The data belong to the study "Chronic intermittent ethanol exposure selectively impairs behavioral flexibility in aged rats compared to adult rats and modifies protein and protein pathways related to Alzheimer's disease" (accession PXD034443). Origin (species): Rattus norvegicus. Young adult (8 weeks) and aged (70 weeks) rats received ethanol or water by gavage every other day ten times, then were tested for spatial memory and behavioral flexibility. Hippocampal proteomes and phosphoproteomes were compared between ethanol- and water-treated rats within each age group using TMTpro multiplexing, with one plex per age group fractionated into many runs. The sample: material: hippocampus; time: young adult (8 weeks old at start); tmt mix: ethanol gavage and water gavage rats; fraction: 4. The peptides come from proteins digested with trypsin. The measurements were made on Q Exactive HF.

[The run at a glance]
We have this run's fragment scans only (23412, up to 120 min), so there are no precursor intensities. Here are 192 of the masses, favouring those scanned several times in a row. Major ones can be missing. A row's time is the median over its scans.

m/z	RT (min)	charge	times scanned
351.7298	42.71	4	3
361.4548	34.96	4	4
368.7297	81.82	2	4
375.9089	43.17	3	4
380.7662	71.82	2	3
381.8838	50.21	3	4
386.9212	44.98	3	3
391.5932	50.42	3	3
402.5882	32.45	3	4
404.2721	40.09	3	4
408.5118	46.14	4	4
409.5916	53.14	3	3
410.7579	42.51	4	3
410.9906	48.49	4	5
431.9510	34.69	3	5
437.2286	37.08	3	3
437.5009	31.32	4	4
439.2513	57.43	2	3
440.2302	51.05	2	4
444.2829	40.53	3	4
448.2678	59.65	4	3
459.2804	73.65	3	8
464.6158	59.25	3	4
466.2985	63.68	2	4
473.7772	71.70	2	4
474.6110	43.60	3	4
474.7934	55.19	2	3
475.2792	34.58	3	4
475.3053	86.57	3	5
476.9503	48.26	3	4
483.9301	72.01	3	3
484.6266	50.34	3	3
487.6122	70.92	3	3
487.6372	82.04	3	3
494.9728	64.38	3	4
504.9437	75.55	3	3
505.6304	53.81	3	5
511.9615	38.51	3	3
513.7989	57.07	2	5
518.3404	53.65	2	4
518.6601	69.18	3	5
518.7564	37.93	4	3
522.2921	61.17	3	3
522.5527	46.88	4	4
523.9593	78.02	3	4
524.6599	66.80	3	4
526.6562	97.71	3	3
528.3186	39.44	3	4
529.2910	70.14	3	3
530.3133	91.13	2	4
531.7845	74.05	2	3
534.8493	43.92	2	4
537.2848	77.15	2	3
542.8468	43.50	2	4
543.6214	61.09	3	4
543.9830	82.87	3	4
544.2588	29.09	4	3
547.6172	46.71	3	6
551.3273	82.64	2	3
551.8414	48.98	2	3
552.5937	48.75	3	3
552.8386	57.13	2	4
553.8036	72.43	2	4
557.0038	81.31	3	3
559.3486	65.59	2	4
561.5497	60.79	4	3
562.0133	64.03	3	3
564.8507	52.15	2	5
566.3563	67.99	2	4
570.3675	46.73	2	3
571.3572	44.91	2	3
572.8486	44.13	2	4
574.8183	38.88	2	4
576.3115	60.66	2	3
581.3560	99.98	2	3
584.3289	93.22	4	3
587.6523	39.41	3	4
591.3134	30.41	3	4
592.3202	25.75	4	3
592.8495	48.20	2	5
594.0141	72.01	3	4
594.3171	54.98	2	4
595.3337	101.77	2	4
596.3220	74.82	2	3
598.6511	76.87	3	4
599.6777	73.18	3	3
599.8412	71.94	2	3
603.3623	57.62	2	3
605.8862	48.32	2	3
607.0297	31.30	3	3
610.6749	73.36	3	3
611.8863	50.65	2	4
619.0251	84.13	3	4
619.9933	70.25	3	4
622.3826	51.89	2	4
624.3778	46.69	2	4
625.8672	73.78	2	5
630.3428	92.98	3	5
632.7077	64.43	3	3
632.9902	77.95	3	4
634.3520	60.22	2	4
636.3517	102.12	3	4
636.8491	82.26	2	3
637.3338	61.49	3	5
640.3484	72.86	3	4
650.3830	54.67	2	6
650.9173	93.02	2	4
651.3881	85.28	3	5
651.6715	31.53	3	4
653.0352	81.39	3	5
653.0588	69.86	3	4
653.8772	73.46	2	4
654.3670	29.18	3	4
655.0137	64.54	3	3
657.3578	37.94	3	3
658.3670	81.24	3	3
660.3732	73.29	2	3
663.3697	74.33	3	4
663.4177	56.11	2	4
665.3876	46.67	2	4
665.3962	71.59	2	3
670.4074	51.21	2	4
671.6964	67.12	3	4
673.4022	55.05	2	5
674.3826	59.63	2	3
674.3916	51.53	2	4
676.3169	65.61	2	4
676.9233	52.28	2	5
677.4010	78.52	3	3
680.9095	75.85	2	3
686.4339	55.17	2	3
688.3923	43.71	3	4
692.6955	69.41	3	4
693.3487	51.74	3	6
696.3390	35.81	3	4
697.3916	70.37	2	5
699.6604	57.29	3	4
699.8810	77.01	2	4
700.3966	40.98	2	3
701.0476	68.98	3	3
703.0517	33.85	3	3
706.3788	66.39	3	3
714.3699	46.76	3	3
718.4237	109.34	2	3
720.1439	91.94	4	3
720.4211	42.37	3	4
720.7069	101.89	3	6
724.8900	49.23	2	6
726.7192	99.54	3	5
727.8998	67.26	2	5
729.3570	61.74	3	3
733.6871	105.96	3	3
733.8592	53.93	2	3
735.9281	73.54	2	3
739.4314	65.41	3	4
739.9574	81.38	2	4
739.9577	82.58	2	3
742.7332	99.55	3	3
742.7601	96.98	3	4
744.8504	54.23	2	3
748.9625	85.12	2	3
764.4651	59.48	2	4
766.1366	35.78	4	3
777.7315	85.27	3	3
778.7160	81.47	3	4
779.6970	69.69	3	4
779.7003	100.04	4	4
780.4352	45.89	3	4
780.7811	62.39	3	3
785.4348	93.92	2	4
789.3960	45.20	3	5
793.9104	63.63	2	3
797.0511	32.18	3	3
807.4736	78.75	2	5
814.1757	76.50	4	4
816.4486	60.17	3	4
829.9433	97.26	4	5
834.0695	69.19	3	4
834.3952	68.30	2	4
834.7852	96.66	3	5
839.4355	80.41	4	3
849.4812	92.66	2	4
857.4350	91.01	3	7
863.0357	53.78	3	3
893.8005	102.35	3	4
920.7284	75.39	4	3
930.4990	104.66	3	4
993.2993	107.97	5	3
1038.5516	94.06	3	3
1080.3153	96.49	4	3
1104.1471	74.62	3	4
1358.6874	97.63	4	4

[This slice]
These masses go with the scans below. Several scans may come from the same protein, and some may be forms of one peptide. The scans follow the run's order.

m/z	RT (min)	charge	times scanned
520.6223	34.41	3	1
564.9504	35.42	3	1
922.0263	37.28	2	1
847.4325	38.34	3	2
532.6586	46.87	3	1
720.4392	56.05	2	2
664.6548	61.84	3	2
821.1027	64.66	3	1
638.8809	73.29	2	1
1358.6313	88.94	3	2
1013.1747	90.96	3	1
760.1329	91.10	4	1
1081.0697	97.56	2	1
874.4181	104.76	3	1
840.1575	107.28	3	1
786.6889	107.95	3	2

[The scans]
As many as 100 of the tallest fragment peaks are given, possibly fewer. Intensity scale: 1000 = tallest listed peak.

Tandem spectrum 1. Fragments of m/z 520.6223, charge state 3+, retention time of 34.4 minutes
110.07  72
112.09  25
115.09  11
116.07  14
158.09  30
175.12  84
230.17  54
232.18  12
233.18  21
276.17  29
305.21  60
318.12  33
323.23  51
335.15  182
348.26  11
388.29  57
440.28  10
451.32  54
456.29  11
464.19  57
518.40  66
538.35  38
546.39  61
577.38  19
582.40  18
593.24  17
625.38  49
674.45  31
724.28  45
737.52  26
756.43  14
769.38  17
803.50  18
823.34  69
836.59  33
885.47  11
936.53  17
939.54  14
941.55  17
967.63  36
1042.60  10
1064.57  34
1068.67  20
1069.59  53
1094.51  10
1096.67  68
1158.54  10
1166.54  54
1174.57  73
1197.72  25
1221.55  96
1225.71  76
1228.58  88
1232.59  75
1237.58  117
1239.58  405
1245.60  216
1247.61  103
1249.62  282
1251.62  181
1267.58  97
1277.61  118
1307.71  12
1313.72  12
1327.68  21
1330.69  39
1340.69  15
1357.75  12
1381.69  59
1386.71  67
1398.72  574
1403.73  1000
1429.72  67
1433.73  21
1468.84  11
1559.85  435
Possible identities:
- (+304.21)-K(+304.21)VMEEC(+57.02)R [0.90]
Assignments:
| m/z | ion |
|---|---|
| 112.09 | immonium R-NH3 |
| 158.09 | y1-NH3 |
| 175.12 | y1 |
| 305.21 | tag ion |
| 318.12 | y2-NH3 |
| 335.15 | y2 |
| 464.19 | y3 |
| 593.24 | y4 |
| 724.28 | y5 |
| 737.52 | b1 |
| 823.34 | y6 |
| 836.59 | b2 |
| 967.63 | b3 |
| 1068.67 | a4 |
| 1096.67 | b4 |
| 1197.72 | a5 |
| 1225.71 | b5 |
| 1559.85 | parent |

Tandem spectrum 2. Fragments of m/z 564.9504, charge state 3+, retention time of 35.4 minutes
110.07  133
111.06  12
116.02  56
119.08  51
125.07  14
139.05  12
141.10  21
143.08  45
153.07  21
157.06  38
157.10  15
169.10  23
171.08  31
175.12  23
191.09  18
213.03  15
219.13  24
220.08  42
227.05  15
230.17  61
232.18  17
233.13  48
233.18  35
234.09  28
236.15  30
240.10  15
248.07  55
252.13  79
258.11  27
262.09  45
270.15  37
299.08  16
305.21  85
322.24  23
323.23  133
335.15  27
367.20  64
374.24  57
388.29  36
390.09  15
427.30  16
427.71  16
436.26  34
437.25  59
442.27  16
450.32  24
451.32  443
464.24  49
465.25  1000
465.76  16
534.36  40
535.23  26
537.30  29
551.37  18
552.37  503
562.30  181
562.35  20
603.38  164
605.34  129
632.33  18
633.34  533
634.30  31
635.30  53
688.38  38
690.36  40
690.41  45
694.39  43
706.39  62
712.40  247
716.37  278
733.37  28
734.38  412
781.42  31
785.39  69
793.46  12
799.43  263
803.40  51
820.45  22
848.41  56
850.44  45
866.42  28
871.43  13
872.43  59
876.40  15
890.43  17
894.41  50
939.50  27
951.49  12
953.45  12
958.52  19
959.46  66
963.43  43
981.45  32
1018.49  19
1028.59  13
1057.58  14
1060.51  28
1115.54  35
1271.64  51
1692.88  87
Possible identities:
- (+304.21)-C(+57.02)PATC(+57.02)SC(+57.02)TK(+304.21) [0.99]
Assignments:
| m/z | ion |
|---|---|
| 141.10 | int(PA-CO) |
| 169.10 | int(PA) |
| 220.08 | int(C(+57.02)S-CO) |
| 234.09 | int(TC(+57.02)-CO) |
| 248.07 | int(C(+57.02)S) |
| 252.13 | int(PAT-H2O) |
| 262.09 | int(TC(+57.02)) |
| 270.15 | int(PAT) |
| 305.21 | tag ion |
| 437.25 | a1 |
| 451.32 | y1 |
| 465.25 | b1 |
| 534.36 | y2-H2O |
| 552.37 | y2 |
| 562.30 | b2 |
| 605.34 | a3 |
| 633.34 | b3 |
| 694.39 | y3-H2O |
| 706.39 | a4 |
| 712.40 | y3 |
| 716.37 | b4-H2O |
| 734.38 | b4 |
| 781.42 | y4-H2O |
| 799.43 | y4 |
| 866.42 | a5 |
| 876.40 | b5-H2O |
| 894.41 | b5 |
| 953.45 | a6 |
| 959.46 | y5 |
| 963.43 | b6-H2O |
| 981.45 | b6 |
| 1060.51 | y6 |

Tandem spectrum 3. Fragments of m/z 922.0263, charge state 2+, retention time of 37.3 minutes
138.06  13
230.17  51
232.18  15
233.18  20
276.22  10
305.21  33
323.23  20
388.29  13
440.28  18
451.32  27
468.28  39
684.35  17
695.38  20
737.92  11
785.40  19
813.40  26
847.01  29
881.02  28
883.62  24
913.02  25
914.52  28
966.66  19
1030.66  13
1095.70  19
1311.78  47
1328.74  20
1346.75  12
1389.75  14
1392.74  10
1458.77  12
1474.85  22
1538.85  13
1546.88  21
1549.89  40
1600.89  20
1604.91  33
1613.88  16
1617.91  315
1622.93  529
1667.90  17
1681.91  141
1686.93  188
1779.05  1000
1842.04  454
Possible identities:
- (+304.21)-YSEEM(+15.99)K(+304.21)K(+304.21) [0.90]
Assignments:
| m/z | ion |
|---|---|
| 305.21 | tag ion |
| 440.28 | a1 |
| 451.32 | y1 |
| 468.28 | b1 |
| 684.35 | b3 |
| 785.40 | a4 |
| 813.40 | b4 |
| 883.62 | y2 |
| 913.02 | parent-H2O++ |
| 966.66 | y3-CH4SO |
| 1030.66 | y3 |
| 1095.70 | y4-CH4SO |
| 1311.78 | y6-CH4SO |
| 1328.74 | b6-CH4SO |
| 1392.74 | b6 |

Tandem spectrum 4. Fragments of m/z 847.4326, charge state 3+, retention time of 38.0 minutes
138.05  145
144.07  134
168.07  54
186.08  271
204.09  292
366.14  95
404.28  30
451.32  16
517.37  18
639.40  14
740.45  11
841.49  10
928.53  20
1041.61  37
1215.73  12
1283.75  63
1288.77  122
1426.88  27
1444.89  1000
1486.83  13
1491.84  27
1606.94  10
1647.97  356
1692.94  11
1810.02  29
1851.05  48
Possible identities:
- (+304.21)-VLSTTSTK(+304.21) and O-linked sugar of composition HexNAc3Hex3 (+1095.397 Da), position not fixed by the fragments [0.90]
Assignments:
| m/z | ion |
|---|---|
| 138.05 | oxonium HexNAc fragment |
| 144.07 | oxonium HexNAc fragment |
| 168.07 | oxonium HexNAc-2H2O |
| 186.08 | oxonium HexNAc-H2O |
| 204.09 | oxonium HexNAc |
| 366.14 | oxonium HexHexNAc |
| 404.28 | b1 |
| 451.32 | y1 |
| 517.37 | b2 |
| 639.40 | y3 |
| 740.45 | y4 |
| 841.49 | y5 |
| 928.53 | y6 |
| 1041.61 | y7 |
| 1444.89 | Y0 |
| 1647.97 | Y1 |

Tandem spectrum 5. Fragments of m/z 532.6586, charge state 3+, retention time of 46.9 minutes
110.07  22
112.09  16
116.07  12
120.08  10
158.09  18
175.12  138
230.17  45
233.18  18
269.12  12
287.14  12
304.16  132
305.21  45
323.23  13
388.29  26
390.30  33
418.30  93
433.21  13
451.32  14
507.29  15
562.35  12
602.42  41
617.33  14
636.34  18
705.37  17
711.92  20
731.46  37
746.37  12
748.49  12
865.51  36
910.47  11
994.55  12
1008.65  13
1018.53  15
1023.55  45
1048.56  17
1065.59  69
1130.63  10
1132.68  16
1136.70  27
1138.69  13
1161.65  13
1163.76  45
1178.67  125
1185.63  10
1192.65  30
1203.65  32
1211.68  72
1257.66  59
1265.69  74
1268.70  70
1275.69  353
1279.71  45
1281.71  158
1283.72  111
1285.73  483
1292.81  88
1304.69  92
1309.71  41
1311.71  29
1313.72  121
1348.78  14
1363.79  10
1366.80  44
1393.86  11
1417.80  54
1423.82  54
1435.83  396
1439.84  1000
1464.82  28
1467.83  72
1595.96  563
Possible identities:
- (+304.21)-IIAEK(+304.21)EER [0.99]
Assignments:
| m/z | ion |
|---|---|
| 112.09 | immonium R-NH3 |
| 158.09 | y1-NH3 |
| 175.12 | y1 |
| 287.14 | y2-NH3 |
| 304.16 | y2 |
| 305.21 | tag ion |
| 390.30 | a1 |
| 418.30 | b1 |
| 433.21 | y3 |
| 602.42 | b3 |
| 731.46 | b4 |
| 865.51 | y4 |
| 994.55 | y5 |
| 1048.56 | y6-NH3 |
| 1065.59 | y6 |
| 1161.65 | y7-NH3 |
| 1163.76 | b5 |
| 1178.67 | y7 |
| 1292.81 | b6 |
| 1595.96 | parent |

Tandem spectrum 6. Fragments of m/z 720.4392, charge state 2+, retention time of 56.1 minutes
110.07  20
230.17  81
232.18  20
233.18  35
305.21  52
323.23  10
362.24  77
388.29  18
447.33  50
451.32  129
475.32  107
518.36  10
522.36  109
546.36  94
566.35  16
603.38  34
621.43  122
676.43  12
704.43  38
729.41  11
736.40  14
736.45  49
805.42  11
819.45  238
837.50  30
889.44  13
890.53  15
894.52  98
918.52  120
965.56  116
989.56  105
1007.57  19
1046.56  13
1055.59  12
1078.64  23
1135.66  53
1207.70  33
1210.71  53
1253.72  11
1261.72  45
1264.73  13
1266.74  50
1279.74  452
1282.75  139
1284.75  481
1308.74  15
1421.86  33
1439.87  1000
Possible identities:
- (+304.21)-GLAGEIGSK(+304.21) [0.95]
Assignments:
| m/z | ion |
|---|---|
| 305.21 | tag ion |
| 362.24 | b1 |
| 447.33 | a2 |
| 451.32 | y1 |
| 475.32 | b2 |
| 518.36 | a3 |
| 546.36 | b3 |
| 603.38 | b4 |
| 837.50 | y5 |
| 894.52 | y6 |
| 965.56 | y7 |
| 989.56 | b8 |
| 1078.64 | y8 |
| 1439.87 | parent |

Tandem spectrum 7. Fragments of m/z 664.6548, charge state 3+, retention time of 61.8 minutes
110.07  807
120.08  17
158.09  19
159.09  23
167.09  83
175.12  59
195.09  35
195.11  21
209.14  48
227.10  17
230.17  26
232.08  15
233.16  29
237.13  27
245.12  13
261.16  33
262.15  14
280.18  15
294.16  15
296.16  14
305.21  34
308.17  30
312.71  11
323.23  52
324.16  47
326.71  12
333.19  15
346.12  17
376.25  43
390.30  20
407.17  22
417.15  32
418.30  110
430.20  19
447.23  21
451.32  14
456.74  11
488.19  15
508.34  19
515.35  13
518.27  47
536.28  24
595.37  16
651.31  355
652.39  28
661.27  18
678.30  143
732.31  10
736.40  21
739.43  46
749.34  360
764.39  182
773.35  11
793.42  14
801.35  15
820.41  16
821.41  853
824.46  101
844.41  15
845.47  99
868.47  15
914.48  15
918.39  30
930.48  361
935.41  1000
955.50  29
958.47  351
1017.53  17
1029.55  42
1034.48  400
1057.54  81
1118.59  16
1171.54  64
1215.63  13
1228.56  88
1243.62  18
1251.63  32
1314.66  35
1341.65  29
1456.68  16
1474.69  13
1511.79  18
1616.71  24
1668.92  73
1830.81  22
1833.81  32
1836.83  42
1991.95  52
Possible identities:
- (+304.21)-AC(+57.02)DLGHVWAC(+57.02)ANASR [0.99]
Assignments:
| m/z | ion |
|---|---|
| 110.07 | immonium H |
| 158.09 | y1-NH3 |
| 159.09 | immonium W |
| 167.09 | int(GH-CO) |
| 175.12 | y1 |
| 195.09 | int(GH) |
| 209.14 | int(HV-CO) |
| 232.08 | int(AC(+57.02)) |
| 237.13 | int(HV) |
| 245.12 | y2-NH3 |
| 262.15 | y2 |
| 294.16 | int(GHV) |
| 305.21 | tag ion |
| 308.17 | int(LGH) |
| 333.19 | y3 |
| 346.12 | int(C(+57.02)AN) |
| 376.25 | b1 |
| 417.15 | int(AC(+57.02)AN) |
| 430.20 | y4-NH3 |
| 447.23 | y4 |
| 518.27 | y5 |
| 536.28 | b2 |
| 651.31 | b3 |
| 661.27 | y6-NH3 |
| 678.30 | y6 |
| 732.31 | y7-NH3 |
| 736.40 | a4 |
| 749.34 | y7 |
| 764.39 | b4 |
| 793.42 | a5 |
| 821.41 | b5 |
| 918.39 | y8-NH3 |
| 930.48 | a6 |
| 935.41 | y8 |
| 958.47 | b6 |
| 1029.55 | a7 |
| 1034.48 | y9 |
| 1057.54 | b7 |
| 1171.54 | y10 |
| 1215.63 | a8 |
| 1228.56 | y11 |
| 1243.62 | b8 |
| 1314.66 | b9 |
| 1341.65 | y12 |
| 1456.68 | y13 |
| 1474.69 | b10 |
| 1616.71 | y14 |
| 1991.95 | parent |

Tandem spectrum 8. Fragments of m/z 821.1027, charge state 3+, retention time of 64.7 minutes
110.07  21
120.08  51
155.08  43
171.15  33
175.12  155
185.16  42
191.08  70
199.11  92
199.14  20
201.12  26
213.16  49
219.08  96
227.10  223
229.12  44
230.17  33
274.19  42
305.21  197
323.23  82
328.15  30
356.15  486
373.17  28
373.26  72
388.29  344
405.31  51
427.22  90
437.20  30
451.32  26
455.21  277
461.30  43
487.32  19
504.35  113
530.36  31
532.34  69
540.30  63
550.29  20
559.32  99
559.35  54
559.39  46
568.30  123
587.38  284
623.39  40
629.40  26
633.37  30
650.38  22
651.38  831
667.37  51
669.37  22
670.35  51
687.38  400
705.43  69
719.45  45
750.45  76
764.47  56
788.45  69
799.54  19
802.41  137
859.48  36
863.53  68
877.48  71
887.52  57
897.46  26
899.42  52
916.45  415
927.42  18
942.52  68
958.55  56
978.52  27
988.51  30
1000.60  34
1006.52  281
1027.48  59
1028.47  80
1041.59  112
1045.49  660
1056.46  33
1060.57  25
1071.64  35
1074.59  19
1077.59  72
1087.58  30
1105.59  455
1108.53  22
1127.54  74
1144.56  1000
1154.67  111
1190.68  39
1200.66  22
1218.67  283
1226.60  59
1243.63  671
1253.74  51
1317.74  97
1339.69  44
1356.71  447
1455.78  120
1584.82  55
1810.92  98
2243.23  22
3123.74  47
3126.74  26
Possible identities:
- M(+15.99)AK(+304.21)PEEVLVVENDQGEVVR [0.99]
Assignments:
| m/z | ion |
|---|---|
| 155.08 | b2-CH4SO |
| 171.15 | int(VV-CO) |
| 175.12 | y1 |
| 185.16 | int(VL-CO) |
| 191.08 | a2 |
| 199.11 | int(PE-CO) |
| 199.14 | int(VV) |
| 201.12 | int(EV-CO) |
| 213.16 | int(VL) |
| 219.08 | b2 |
| 227.10 | int(PE) |
| 229.12 | int(EV) |
| 274.19 | y2 |
| 305.21 | tag ion |
| 356.15 | int(PEE) |
| 373.26 | y3 |
| 455.21 | int(PEEV) |
| 504.35 | int(AK(+304.21)) |
| 530.36 | int(K(+304.21)P) |
| 559.32 | y5 |
| 568.30 | int(PEEVL) |
| 587.38 | b3-CH4SO |
| 623.39 | a3 |
| 633.37 | b3-H2O |
| 651.38 | b3 |
| 667.37 | int(PEEVLV) |
| 669.37 | y6-H2O |
| 670.35 | y6-NH3 |
| 687.38 | y6 |
| 788.45 | int(K(+304.21)PEE) |
| 802.41 | y7 |
| 877.48 | b5 |
| 899.42 | y8-NH3 |
| 916.45 | y8 |
| 942.52 | b6-CH4SO |
| 978.52 | a6 |
| 988.51 | b6-H2O |
| 1006.52 | b6 |
| 1027.48 | y9-H2O |
| 1028.47 | y9-NH3 |
| 1041.59 | b7-CH4SO |
| 1045.49 | y9 |
| 1077.59 | a7 |
| 1087.58 | b7-H2O |
| 1105.59 | b7 |
| 1127.54 | y10-NH3 |
| 1144.56 | y10 |
| 1154.67 | b8-CH4SO |
| 1190.68 | a8 |
| 1200.66 | b8-H2O |
| 1218.67 | b8 |
| 1226.60 | y11-NH3 |
| 1243.63 | y11 |
| 1253.74 | b9-CH4SO |
| 1317.74 | b9 |
| 1339.69 | y12-NH3 |
| 1356.71 | y12 |
| 1455.78 | y13 |
| 1584.82 | y14 |
| 1810.92 | y16 |
| 2243.23 | y17 |

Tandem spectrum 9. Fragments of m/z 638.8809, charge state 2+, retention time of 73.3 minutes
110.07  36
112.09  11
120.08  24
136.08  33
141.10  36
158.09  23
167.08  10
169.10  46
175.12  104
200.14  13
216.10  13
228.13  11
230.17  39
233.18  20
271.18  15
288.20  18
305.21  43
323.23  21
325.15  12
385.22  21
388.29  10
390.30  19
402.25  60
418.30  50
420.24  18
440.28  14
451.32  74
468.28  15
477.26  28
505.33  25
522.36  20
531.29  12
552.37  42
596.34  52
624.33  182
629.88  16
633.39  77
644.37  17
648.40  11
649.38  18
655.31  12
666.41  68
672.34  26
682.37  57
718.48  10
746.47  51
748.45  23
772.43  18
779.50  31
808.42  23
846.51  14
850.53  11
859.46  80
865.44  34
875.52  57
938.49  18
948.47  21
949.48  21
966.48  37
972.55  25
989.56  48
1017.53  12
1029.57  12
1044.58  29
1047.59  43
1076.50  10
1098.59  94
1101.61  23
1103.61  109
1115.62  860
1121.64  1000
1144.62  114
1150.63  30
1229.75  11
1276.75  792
Possible identities:
- (+304.21)-LSQLENLR [0.90]
Assignments:
| m/z | ion |
|---|---|
| 112.09 | immonium R-NH3 |
| 158.09 | y1-NH3 |
| 175.12 | y1 |
| 271.18 | y2-NH3 |
| 288.20 | y2 |
| 305.21 | tag ion |
| 385.22 | y3-NH3 |
| 390.30 | a1 |
| 402.25 | y3 |
| 418.30 | b1 |
| 505.33 | b2 |
| 531.29 | y4 |
| 629.88 | parent-H2O++ |
| 633.39 | b3 |
| 644.37 | y5 |
| 718.48 | a4 |
| 746.47 | b4 |
| 772.43 | y6 |
| 859.46 | y7 |
| 875.52 | b5 |
| 989.56 | b6 |
| 1276.75 | parent |
Likely interfering peptide: (+304.21)-DGFPSGTPALNTK(+304.21) (3+), giving y1 451.32, b2 477.26, y2 552.37, b3 624.33, y3 666.41, y4 779.50, b5 808.42, y5 850.53, b6 865.44, b7 966.48

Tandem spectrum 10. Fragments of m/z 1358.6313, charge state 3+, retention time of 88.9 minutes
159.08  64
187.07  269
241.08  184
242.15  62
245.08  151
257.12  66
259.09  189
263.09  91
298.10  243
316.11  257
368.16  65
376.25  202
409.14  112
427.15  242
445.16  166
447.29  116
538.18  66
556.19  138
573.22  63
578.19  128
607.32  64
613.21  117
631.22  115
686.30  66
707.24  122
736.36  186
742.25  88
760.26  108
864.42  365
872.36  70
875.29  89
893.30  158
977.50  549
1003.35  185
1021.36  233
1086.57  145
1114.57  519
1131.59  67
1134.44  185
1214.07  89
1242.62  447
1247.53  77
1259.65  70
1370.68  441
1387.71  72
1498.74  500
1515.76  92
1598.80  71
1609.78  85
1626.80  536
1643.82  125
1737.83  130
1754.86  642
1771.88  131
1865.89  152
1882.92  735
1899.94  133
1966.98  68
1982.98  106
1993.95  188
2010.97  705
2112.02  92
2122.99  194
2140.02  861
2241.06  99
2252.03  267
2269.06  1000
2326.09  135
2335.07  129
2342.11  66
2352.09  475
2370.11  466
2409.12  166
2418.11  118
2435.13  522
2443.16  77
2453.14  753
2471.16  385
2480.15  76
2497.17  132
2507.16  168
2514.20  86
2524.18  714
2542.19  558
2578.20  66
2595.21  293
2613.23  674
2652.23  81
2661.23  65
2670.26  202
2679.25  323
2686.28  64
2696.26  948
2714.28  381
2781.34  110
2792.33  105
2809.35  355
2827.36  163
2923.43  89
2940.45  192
Possible identities:
- (+304.21)-AAC(+57.02)EQLHQQQQQQQEETTAATLLLQGEEEGEED [0.99]
Assignments:
| m/z | ion |
|---|---|
| 159.08 | int(GE-CO) |
| 187.07 | int(GE) |
| 241.08 | int(EE-H2O) |
| 242.15 | int(QL) |
| 245.08 | y2-H2O |
| 257.12 | int(QQ) |
| 259.09 | int(EE) |
| 263.09 | y2 |
| 298.10 | int(GEE-H2O) |
| 316.11 | int(GEE) |
| 376.25 | b1 |
| 445.16 | int(GEEE) |
| 447.29 | b2 |
| 578.19 | y5 |
| 607.32 | b3 |
| 707.24 | y6 |
| 736.36 | b4 |
| 864.42 | b5 |
| 875.29 | y8-H2O |
| 893.30 | y8 |
| 977.50 | b6 |
| 1003.35 | y9-H2O |
| 1021.36 | y9 |
| 1086.57 | a7 |
| 1114.57 | b7 |
| 1134.44 | y10 |
| 1242.62 | b8 |
| 1247.53 | y11 |
| 1370.68 | b9 |
| 1498.74 | b10 |
| 1598.80 | a11 |
| 1609.78 | b11-NH3 |
| 1626.80 | b11 |
| 1737.83 | b12-NH3 |
| 1754.86 | b12 |
| 1865.89 | b13-NH3 |
| 1882.92 | b13 |
| 1982.98 | a14 |
| 1993.95 | b14-NH3 |
| 2010.97 | b14 |
| 2112.02 | a15 |
| 2122.99 | b15-NH3 |
| 2140.02 | b15 |
| 2241.06 | a16 |
| 2252.03 | b16-NH3 |
| 2269.06 | b16 |
| 2342.11 | a17 |
| 2352.09 | b17-H2O |
| 2370.11 | b17 |
| 2443.16 | a18 |
| 2453.14 | b18-H2O |
| 2471.16 | b18 |
| 2514.20 | a19 |
| 2524.18 | b19-H2O |
| 2542.19 | b19 |
| 2595.21 | b20-H2O |
| 2613.23 | b20 |
| 2686.28 | a21 |
| 2696.26 | b21-H2O |
| 2714.28 | b21 |
| 2809.35 | b22-H2O |
| 2827.36 | b22 |
| 2923.43 | b23-NH3 |
| 2940.45 | b23 |

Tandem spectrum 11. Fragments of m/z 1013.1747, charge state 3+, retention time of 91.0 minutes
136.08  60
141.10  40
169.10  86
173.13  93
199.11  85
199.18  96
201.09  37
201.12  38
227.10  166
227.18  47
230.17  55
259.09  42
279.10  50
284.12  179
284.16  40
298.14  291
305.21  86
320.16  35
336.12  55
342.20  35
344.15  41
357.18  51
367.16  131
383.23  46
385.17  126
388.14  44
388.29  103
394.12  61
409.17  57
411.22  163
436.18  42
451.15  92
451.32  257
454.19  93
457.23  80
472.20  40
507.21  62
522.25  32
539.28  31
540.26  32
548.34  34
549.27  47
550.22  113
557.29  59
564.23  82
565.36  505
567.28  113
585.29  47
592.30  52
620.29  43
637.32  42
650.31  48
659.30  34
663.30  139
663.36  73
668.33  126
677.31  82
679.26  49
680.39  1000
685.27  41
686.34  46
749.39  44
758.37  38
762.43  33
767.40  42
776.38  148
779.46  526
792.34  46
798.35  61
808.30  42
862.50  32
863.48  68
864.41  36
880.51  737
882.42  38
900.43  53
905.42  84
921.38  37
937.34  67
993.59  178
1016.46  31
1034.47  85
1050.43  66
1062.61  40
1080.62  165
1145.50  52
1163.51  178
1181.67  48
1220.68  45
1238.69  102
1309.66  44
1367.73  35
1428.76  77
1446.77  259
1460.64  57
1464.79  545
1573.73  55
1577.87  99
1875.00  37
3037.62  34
Possible identities:
- LIDDYGVEEEPAELPEGTSLTVDNK(+304.21) [0.99]
Assignments:
| m/z | ion |
|---|---|
| 136.08 | immonium Y |
| 141.10 | int(PA-CO) |
| 169.10 | int(PA) |
| 173.13 | int(SL-CO) |
| 199.11 | int(EP-CO) |
| 199.18 | a2 |
| 201.09 | int(AE) |
| 201.12 | int(SL) |
| 227.10 | int(EP) |
| 227.18 | b2 |
| 259.09 | int(EE) |
| 279.10 | int(DY) |
| 284.12 | int(PEG) |
| 298.14 | int(EPA) |
| 305.21 | tag ion |
| 320.16 | int(YGV) |
| 336.12 | int(DYG) |
| 342.20 | b3 |
| 344.15 | int(IDD) |
| 385.17 | int(PEGT) |
| 388.14 | int(EEE) |
| 394.12 | int(DDY) |
| 411.22 | int(PAEL) |
| 451.15 | int(DDYG) |
| 451.32 | y1 |
| 457.23 | b4 |
| 472.20 | int(PEGTS) |
| 507.21 | int(IDDY) |
| 548.34 | y2-NH3 |
| 565.36 | y2 |
| 585.29 | int(PEGTSL) |
| 592.30 | a5 |
| 620.29 | b5 |
| 637.32 | int(PAELPE) |
| 659.30 | b6-H2O |
| 663.36 | y3-NH3 |
| 677.31 | b6 |
| 680.39 | y3 |
| 758.37 | b7-H2O |
| 762.43 | y4-NH3 |
| 776.38 | b7 |
| 779.46 | y4 |
| 862.50 | y5-H2O |
| 863.48 | y5-NH3 |
| 880.51 | y5 |
| 905.42 | b8 |
| 993.59 | y6 |
| 1016.46 | b9-H2O |
| 1034.47 | b9 |
| 1062.61 | y7-H2O |
| 1080.62 | y7 |
| 1145.50 | b10-H2O |
| 1163.51 | b10 |
| 1181.67 | y8 |
| 1220.68 | y9-H2O |
| 1238.69 | y9 |
| 1367.73 | y10 |
| 1446.77 | y11-H2O |
| 1460.64 | b13 |
| 1464.79 | y11 |
| 1573.73 | b14 |
| 1577.87 | y12 |
| 1875.00 | y15 |

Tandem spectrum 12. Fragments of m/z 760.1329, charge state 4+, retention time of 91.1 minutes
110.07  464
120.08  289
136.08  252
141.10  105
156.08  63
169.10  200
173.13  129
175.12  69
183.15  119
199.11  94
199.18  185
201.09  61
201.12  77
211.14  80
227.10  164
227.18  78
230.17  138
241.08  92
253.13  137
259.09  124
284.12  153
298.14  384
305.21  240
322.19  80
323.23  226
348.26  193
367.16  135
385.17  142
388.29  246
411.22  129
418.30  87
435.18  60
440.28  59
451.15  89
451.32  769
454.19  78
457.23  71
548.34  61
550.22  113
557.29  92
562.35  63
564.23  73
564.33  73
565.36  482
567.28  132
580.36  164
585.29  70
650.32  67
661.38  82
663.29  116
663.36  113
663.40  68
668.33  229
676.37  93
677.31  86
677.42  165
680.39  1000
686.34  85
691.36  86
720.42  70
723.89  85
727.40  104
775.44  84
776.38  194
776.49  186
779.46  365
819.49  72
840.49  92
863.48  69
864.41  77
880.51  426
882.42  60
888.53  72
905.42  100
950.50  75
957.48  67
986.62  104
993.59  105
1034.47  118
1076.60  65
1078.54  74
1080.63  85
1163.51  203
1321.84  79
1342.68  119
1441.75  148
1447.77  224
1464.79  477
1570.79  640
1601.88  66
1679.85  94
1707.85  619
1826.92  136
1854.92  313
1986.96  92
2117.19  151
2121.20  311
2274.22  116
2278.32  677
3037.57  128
The same neutral mass as scan 11, in a different charge state and at about the same time. Recurring here: scan 11's y1, y2, y3, y4, y5, y6, y7 and y11.
Possible identities:
- LIDDYGVEEEPAELPEGTSLTVDNK(+304.21) [0.99]
Assignments:
| m/z | ion |
|---|---|
| 136.08 | immonium Y |
| 199.18 | a2 |
| 227.18 | b2 |
| 284.12 | int(PEG) |
| 298.14 | int(EPA) |
| 305.21 | tag ion |
| 385.17 | int(PEGT) |
| 411.22 | int(PAEL) |
| 451.15 | int(DDYG) |
| 451.32 | y1 |
| 457.23 | b4 |
| 548.34 | y2-NH3 |
| 565.36 | y2 |
| 585.29 | int(PEGTSL) |
| 663.36 | y3-NH3 |
| 677.31 | b6 |
| 680.39 | y3 |
| 723.89 | y11-H2O++ |
| 776.38 | b7 |
| 779.46 | y4 |
| 863.48 | y5-NH3 |
| 880.51 | y5 |
| 905.42 | b8 |
| 993.59 | y6 |
| 1034.47 | b9 |
| 1080.63 | y7 |
| 1163.51 | b10 |
| 1447.77 | y11-NH3 |
| 1464.79 | y11 |

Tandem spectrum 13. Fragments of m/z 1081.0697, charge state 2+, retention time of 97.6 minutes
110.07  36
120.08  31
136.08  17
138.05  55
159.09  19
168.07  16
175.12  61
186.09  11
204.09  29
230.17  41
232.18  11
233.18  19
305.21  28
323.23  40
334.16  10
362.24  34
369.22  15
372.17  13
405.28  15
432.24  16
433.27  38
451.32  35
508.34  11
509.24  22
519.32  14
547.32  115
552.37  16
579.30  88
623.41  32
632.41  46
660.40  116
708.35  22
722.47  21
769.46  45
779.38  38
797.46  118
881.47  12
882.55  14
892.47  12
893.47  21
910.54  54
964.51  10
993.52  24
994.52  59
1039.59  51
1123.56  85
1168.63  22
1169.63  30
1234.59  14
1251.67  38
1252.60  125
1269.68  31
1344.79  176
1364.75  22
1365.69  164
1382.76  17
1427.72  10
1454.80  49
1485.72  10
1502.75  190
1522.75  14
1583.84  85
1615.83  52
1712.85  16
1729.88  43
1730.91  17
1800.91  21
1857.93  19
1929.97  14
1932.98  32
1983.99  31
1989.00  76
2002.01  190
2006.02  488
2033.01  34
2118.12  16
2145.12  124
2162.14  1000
Possible identities:
- (+304.21)-GANLHLEETLAEFWAR [0.99]
Assignments:
| m/z | ion |
|---|---|
| 110.07 | immonium H |
| 120.08 | immonium F |
| 159.09 | immonium W |
| 175.12 | y1 |
| 305.21 | tag ion |
| 362.24 | b1 |
| 405.28 | a2 |
| 432.24 | y3 |
| 433.27 | b2 |
| 509.24 | int(HLEE) |
| 519.32 | a3 |
| 547.32 | b3 |
| 579.30 | y4 |
| 632.41 | a4 |
| 660.40 | b4 |
| 708.35 | y5 |
| 769.46 | a5 |
| 779.38 | y6 |
| 797.46 | b5 |
| 882.55 | a6 |
| 892.47 | y7 |
| 910.54 | b6 |
| 993.52 | y8 |
| 1039.59 | b7 |
| 1168.63 | b8 |
| 1169.63 | b8 iso1 |
| 1251.67 | b9-H2O |
| 1269.68 | b9 |
| 1364.75 | b10-H2O |
| 1382.76 | b10 |

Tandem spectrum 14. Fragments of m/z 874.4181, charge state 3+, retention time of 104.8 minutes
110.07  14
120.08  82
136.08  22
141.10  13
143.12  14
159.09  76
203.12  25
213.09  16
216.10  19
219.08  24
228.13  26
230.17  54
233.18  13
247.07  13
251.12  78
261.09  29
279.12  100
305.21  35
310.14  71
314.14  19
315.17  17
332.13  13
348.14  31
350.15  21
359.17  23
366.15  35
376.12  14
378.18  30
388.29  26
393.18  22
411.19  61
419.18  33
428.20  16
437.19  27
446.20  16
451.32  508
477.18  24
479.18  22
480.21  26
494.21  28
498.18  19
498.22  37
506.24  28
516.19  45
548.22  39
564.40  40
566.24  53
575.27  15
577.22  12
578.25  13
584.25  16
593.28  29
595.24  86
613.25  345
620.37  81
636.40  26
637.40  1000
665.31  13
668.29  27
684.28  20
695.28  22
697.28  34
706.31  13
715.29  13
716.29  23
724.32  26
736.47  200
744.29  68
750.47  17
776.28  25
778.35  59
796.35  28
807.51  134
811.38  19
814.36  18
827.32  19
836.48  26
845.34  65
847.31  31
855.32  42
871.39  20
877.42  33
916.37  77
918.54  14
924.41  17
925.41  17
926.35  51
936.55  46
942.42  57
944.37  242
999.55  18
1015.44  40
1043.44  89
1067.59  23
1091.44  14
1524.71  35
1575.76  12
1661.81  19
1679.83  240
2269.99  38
Possible identities:
- FMVQSMFAPPDTSDMEAVWK(+304.21) [0.99]
Assignments:
| m/z | ion |
|---|---|
| 120.08 | immonium F |
| 159.09 | immonium W |
| 213.09 | int(PD) |
| 216.10 | int(QS) |
| 219.08 | int(SM) |
| 228.13 | int(VQ) |
| 247.07 | int(DM) |
| 251.12 | a2 |
| 261.09 | int(ME) |
| 279.12 | b2 |
| 305.21 | tag ion |
| 310.14 | int(PPD) |
| 314.14 | int(PDT) |
| 315.17 | int(VQS) |
| 332.13 | int(MEA) |
| 348.14 | int(SMF-H2O) |
| 350.15 | int(MFA) |
| 359.17 | int(MVQ) |
| 366.15 | int(SMF) |
| 376.12 | int(DME) |
| 378.18 | b3 |
| 411.19 | int(PPDT) |
| 437.19 | int(SMFA) |
| 446.20 | int(MVQS) |
| 451.32 | y1 |
| 494.21 | int(QSMF) |
| 498.22 | int(PPDTS) |
| 506.24 | b4 |
| 516.19 | int(PDTSD) |
| 575.27 | b5-H2O |
| 593.28 | b5 |
| 613.25 | int(PPDTSD) |
| 620.37 | y2-NH3 |
| 637.40 | y2 |
| 706.31 | b6-H2O |
| 724.32 | b6 |
| 736.47 | y3 |
| 807.51 | y4 |
| 871.39 | b7 |
| 918.54 | y5-H2O |
| 924.41 | b8-H2O |
| 925.41 | b8-H2O iso1 |
| 936.55 | y5 |
| 942.42 | b8 |
| 1067.59 | y6 |
| 1661.81 | y12-H2O |
| 1679.83 | y12 |

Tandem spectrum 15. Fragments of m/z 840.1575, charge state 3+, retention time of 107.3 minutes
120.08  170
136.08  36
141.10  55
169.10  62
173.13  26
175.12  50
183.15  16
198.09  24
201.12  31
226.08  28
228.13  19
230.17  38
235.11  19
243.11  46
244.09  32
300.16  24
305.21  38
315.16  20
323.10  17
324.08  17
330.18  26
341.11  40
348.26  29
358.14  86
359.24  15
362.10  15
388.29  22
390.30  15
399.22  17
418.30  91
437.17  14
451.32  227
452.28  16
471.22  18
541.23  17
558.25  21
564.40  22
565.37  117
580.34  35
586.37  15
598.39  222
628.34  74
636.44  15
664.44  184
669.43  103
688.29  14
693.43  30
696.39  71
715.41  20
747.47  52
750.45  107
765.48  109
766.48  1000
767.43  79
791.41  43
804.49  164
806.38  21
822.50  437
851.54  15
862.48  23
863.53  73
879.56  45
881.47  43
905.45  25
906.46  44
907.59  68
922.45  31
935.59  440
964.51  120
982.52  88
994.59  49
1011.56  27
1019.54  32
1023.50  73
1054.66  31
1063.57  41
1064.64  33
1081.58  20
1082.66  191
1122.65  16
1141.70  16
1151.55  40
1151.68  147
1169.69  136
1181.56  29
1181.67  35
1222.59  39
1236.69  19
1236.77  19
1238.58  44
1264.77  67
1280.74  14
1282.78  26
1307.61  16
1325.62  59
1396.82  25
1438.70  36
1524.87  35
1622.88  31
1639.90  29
Possible identities:
- (+304.21)-LFVTGLFSLNQDIPAFK(+304.21) [0.99]
Assignments:
| m/z | ion |
|---|---|
| 120.08 | immonium F |
| 141.10 | int(PA-CO) |
| 169.10 | int(PA) |
| 173.13 | int(VT-CO) |
| 201.12 | int(VT) |
| 228.13 | int(LN) |
| 235.11 | int(FS) |
| 243.11 | int(NQ) |
| 244.09 | int(QD) |
| 305.21 | tag ion |
| 315.16 | int(SLN) |
| 358.14 | int(NQD) |
| 390.30 | a1 |
| 418.30 | b1 |
| 451.32 | y1 |
| 471.22 | int(LNQD) |
| 565.37 | b2 |
| 598.39 | y2 |
| 636.44 | a3 |
| 664.44 | b3 |
| 669.43 | y3 |
| 747.47 | b4-H2O |
| 765.48 | b4 |
| 766.48 | y4 |
| 804.49 | b5-H2O |
| 822.50 | b5 |
| 879.56 | y5 |
| 907.59 | a6 |
| 935.59 | b6 |
| 994.59 | y6 |
| 1054.66 | a7 |
| 1064.64 | b7-H2O |
| 1082.66 | b7 |
| 1122.65 | y7 |
| 1141.70 | a8 |
| 1151.68 | b8-H2O |
| 1169.69 | b8 |
| 1236.69 | y8 |
| 1264.77 | b9-H2O |
| 1282.78 | b9 |
| 1396.82 | b10 |
| 1524.87 | b11 |
| 1622.88 | b12-NH3 |
| 1639.90 | b12 |

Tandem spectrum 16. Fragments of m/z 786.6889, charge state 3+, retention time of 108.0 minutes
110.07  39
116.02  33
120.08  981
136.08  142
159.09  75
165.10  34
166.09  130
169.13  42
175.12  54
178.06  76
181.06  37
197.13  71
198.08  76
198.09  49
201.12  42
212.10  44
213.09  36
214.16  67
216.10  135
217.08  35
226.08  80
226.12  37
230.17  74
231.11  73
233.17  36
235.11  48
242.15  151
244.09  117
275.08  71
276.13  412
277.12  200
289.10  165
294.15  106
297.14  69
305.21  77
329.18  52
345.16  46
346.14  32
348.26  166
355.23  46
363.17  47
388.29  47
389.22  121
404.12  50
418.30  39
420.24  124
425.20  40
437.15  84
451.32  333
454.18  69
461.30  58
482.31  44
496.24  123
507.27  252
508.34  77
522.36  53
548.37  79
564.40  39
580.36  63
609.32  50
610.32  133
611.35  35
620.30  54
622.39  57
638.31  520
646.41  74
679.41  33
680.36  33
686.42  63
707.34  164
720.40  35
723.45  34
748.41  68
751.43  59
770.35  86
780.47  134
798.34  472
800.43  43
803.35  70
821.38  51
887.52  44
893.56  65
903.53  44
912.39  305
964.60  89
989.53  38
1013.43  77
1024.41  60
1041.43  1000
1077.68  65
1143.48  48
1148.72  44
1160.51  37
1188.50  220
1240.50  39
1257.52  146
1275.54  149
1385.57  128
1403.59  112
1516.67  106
Possible identities:
- (+304.21)-DSMC(+57.02)NEFSQIFQLC(+57.02)QF [0.99]
Assignments:
| m/z | ion |
|---|---|
| 120.08 | immonium F |
| 166.09 | y1 |
| 198.09 | int(SQ-H2O) |
| 214.16 | int(QI-CO) |
| 216.10 | int(SQ) |
| 226.08 | int(NE-H2O) |
| 235.11 | int(FS) |
| 242.15 | int(QI) |
| 244.09 | int(NE) |
| 275.08 | int(C(+57.02)N) |
| 276.13 | y2-H2O |
| 277.12 | y2-NH3 |
| 289.10 | int(C(+57.02)Q) |
| 294.15 | y2 |
| 305.21 | tag ion |
| 329.18 | int(SQI) |
| 345.16 | int(FSQ-H2O) |
| 363.17 | int(FSQ) |
| 389.22 | int(QIF) |
| 404.12 | int(C(+57.02)NE) |
| 420.24 | b1 |
| 437.15 | y3-NH3 |
| 454.18 | y3 |
| 507.27 | b2 |
| 610.32 | a3 |
| 620.30 | b3-H2O |
| 638.31 | b3 |
| 770.35 | a4 |
| 798.34 | b4 |
| 912.39 | b5 |
| 1013.43 | a6 |
| 1024.41 | b6-NH3 |
| 1041.43 | b6 |
| 1160.51 | a7 |
| 1188.50 | b7 |
| 1257.52 | b8-H2O |
| 1275.54 | b8 |
| 1385.57 | b9-H2O |
| 1403.59 | b9 |
| 1516.67 | b10 |

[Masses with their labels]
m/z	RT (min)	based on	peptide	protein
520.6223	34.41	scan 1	(+304.21)-K(+304.21)VMEEC(+57.02)R	Vapb
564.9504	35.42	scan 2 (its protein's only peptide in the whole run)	(+304.21)-C(+57.02)PATC(+57.02)SC(+57.02)TK(+304.21)	Lgi2 (rests on one peptide)
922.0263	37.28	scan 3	(+304.21)-YSEEM(+15.99)K(+304.21)K(+304.21)	Pura
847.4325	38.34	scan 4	(+304.21)-VLSTTSTK(+304.21) with O-linked sugar of composition HexNAc3Hex3 (+1095.397 Da) (unlocalised)	Vcan
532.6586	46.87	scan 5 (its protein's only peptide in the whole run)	(+304.21)-IIAEK(+304.21)EER	Gabbr1 (rests on one peptide)
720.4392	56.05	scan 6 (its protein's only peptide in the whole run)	(+304.21)-GLAGEIGSK(+304.21)	Col6a2 (rests on one peptide)
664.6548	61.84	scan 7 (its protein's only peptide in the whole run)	(+304.21)-AC(+57.02)DLGHVWAC(+57.02)ANASR	Coa7 (rests on one peptide)
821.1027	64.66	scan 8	M(+15.99)AK(+304.21)PEEVLVVENDQGEVVR	Xpo1
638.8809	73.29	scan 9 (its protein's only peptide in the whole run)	(+304.21)-LSQLENLR	Dmac2l (rests on one peptide)
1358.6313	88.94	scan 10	(+304.21)-AAC(+57.02)EQLHQQQQQQQEETTAATLLLQGEEEGEED	Pura
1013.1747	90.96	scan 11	LIDDYGVEEEPAELPEGTSLTVDNK(+304.21)	Pura
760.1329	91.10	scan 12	LIDDYGVEEEPAELPEGTSLTVDNK(+304.21)	Pura
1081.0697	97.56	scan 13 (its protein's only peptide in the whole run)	(+304.21)-GANLHLEETLAEFWAR	Gpc1 (rests on one peptide)
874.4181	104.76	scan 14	FMVQSMFAPPDTSDMEAVWK(+304.21)	Vapb
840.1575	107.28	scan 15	(+304.21)-LFVTGLFSLNQDIPAFK(+304.21)	Xpo1
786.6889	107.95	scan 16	(+304.21)-DSMC(+57.02)NEFSQIFQLC(+57.02)QF	Xpo1

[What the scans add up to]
- Scans 1 and 14: 2 peptides of Vesicle-associated membrane protein-associated protein B (Vapb, Q9Z269). These scans cover residues 88-107 and 168-174 of its 243 residues.
- Scans 3, 10, 11 and 12: 3 peptides of Purine rich element binding protein A (Pura, A0A8I5YBE8). These scans cover residues 204-228, 273-279 and 289-321 of its 321 residues.
- Scans 8, 15 and 16: 3 peptides of Exportin-1 (Xpo1, Q80U96). These scans cover residues 196-211, 424-442 and 996-1012 of its 1071 residues.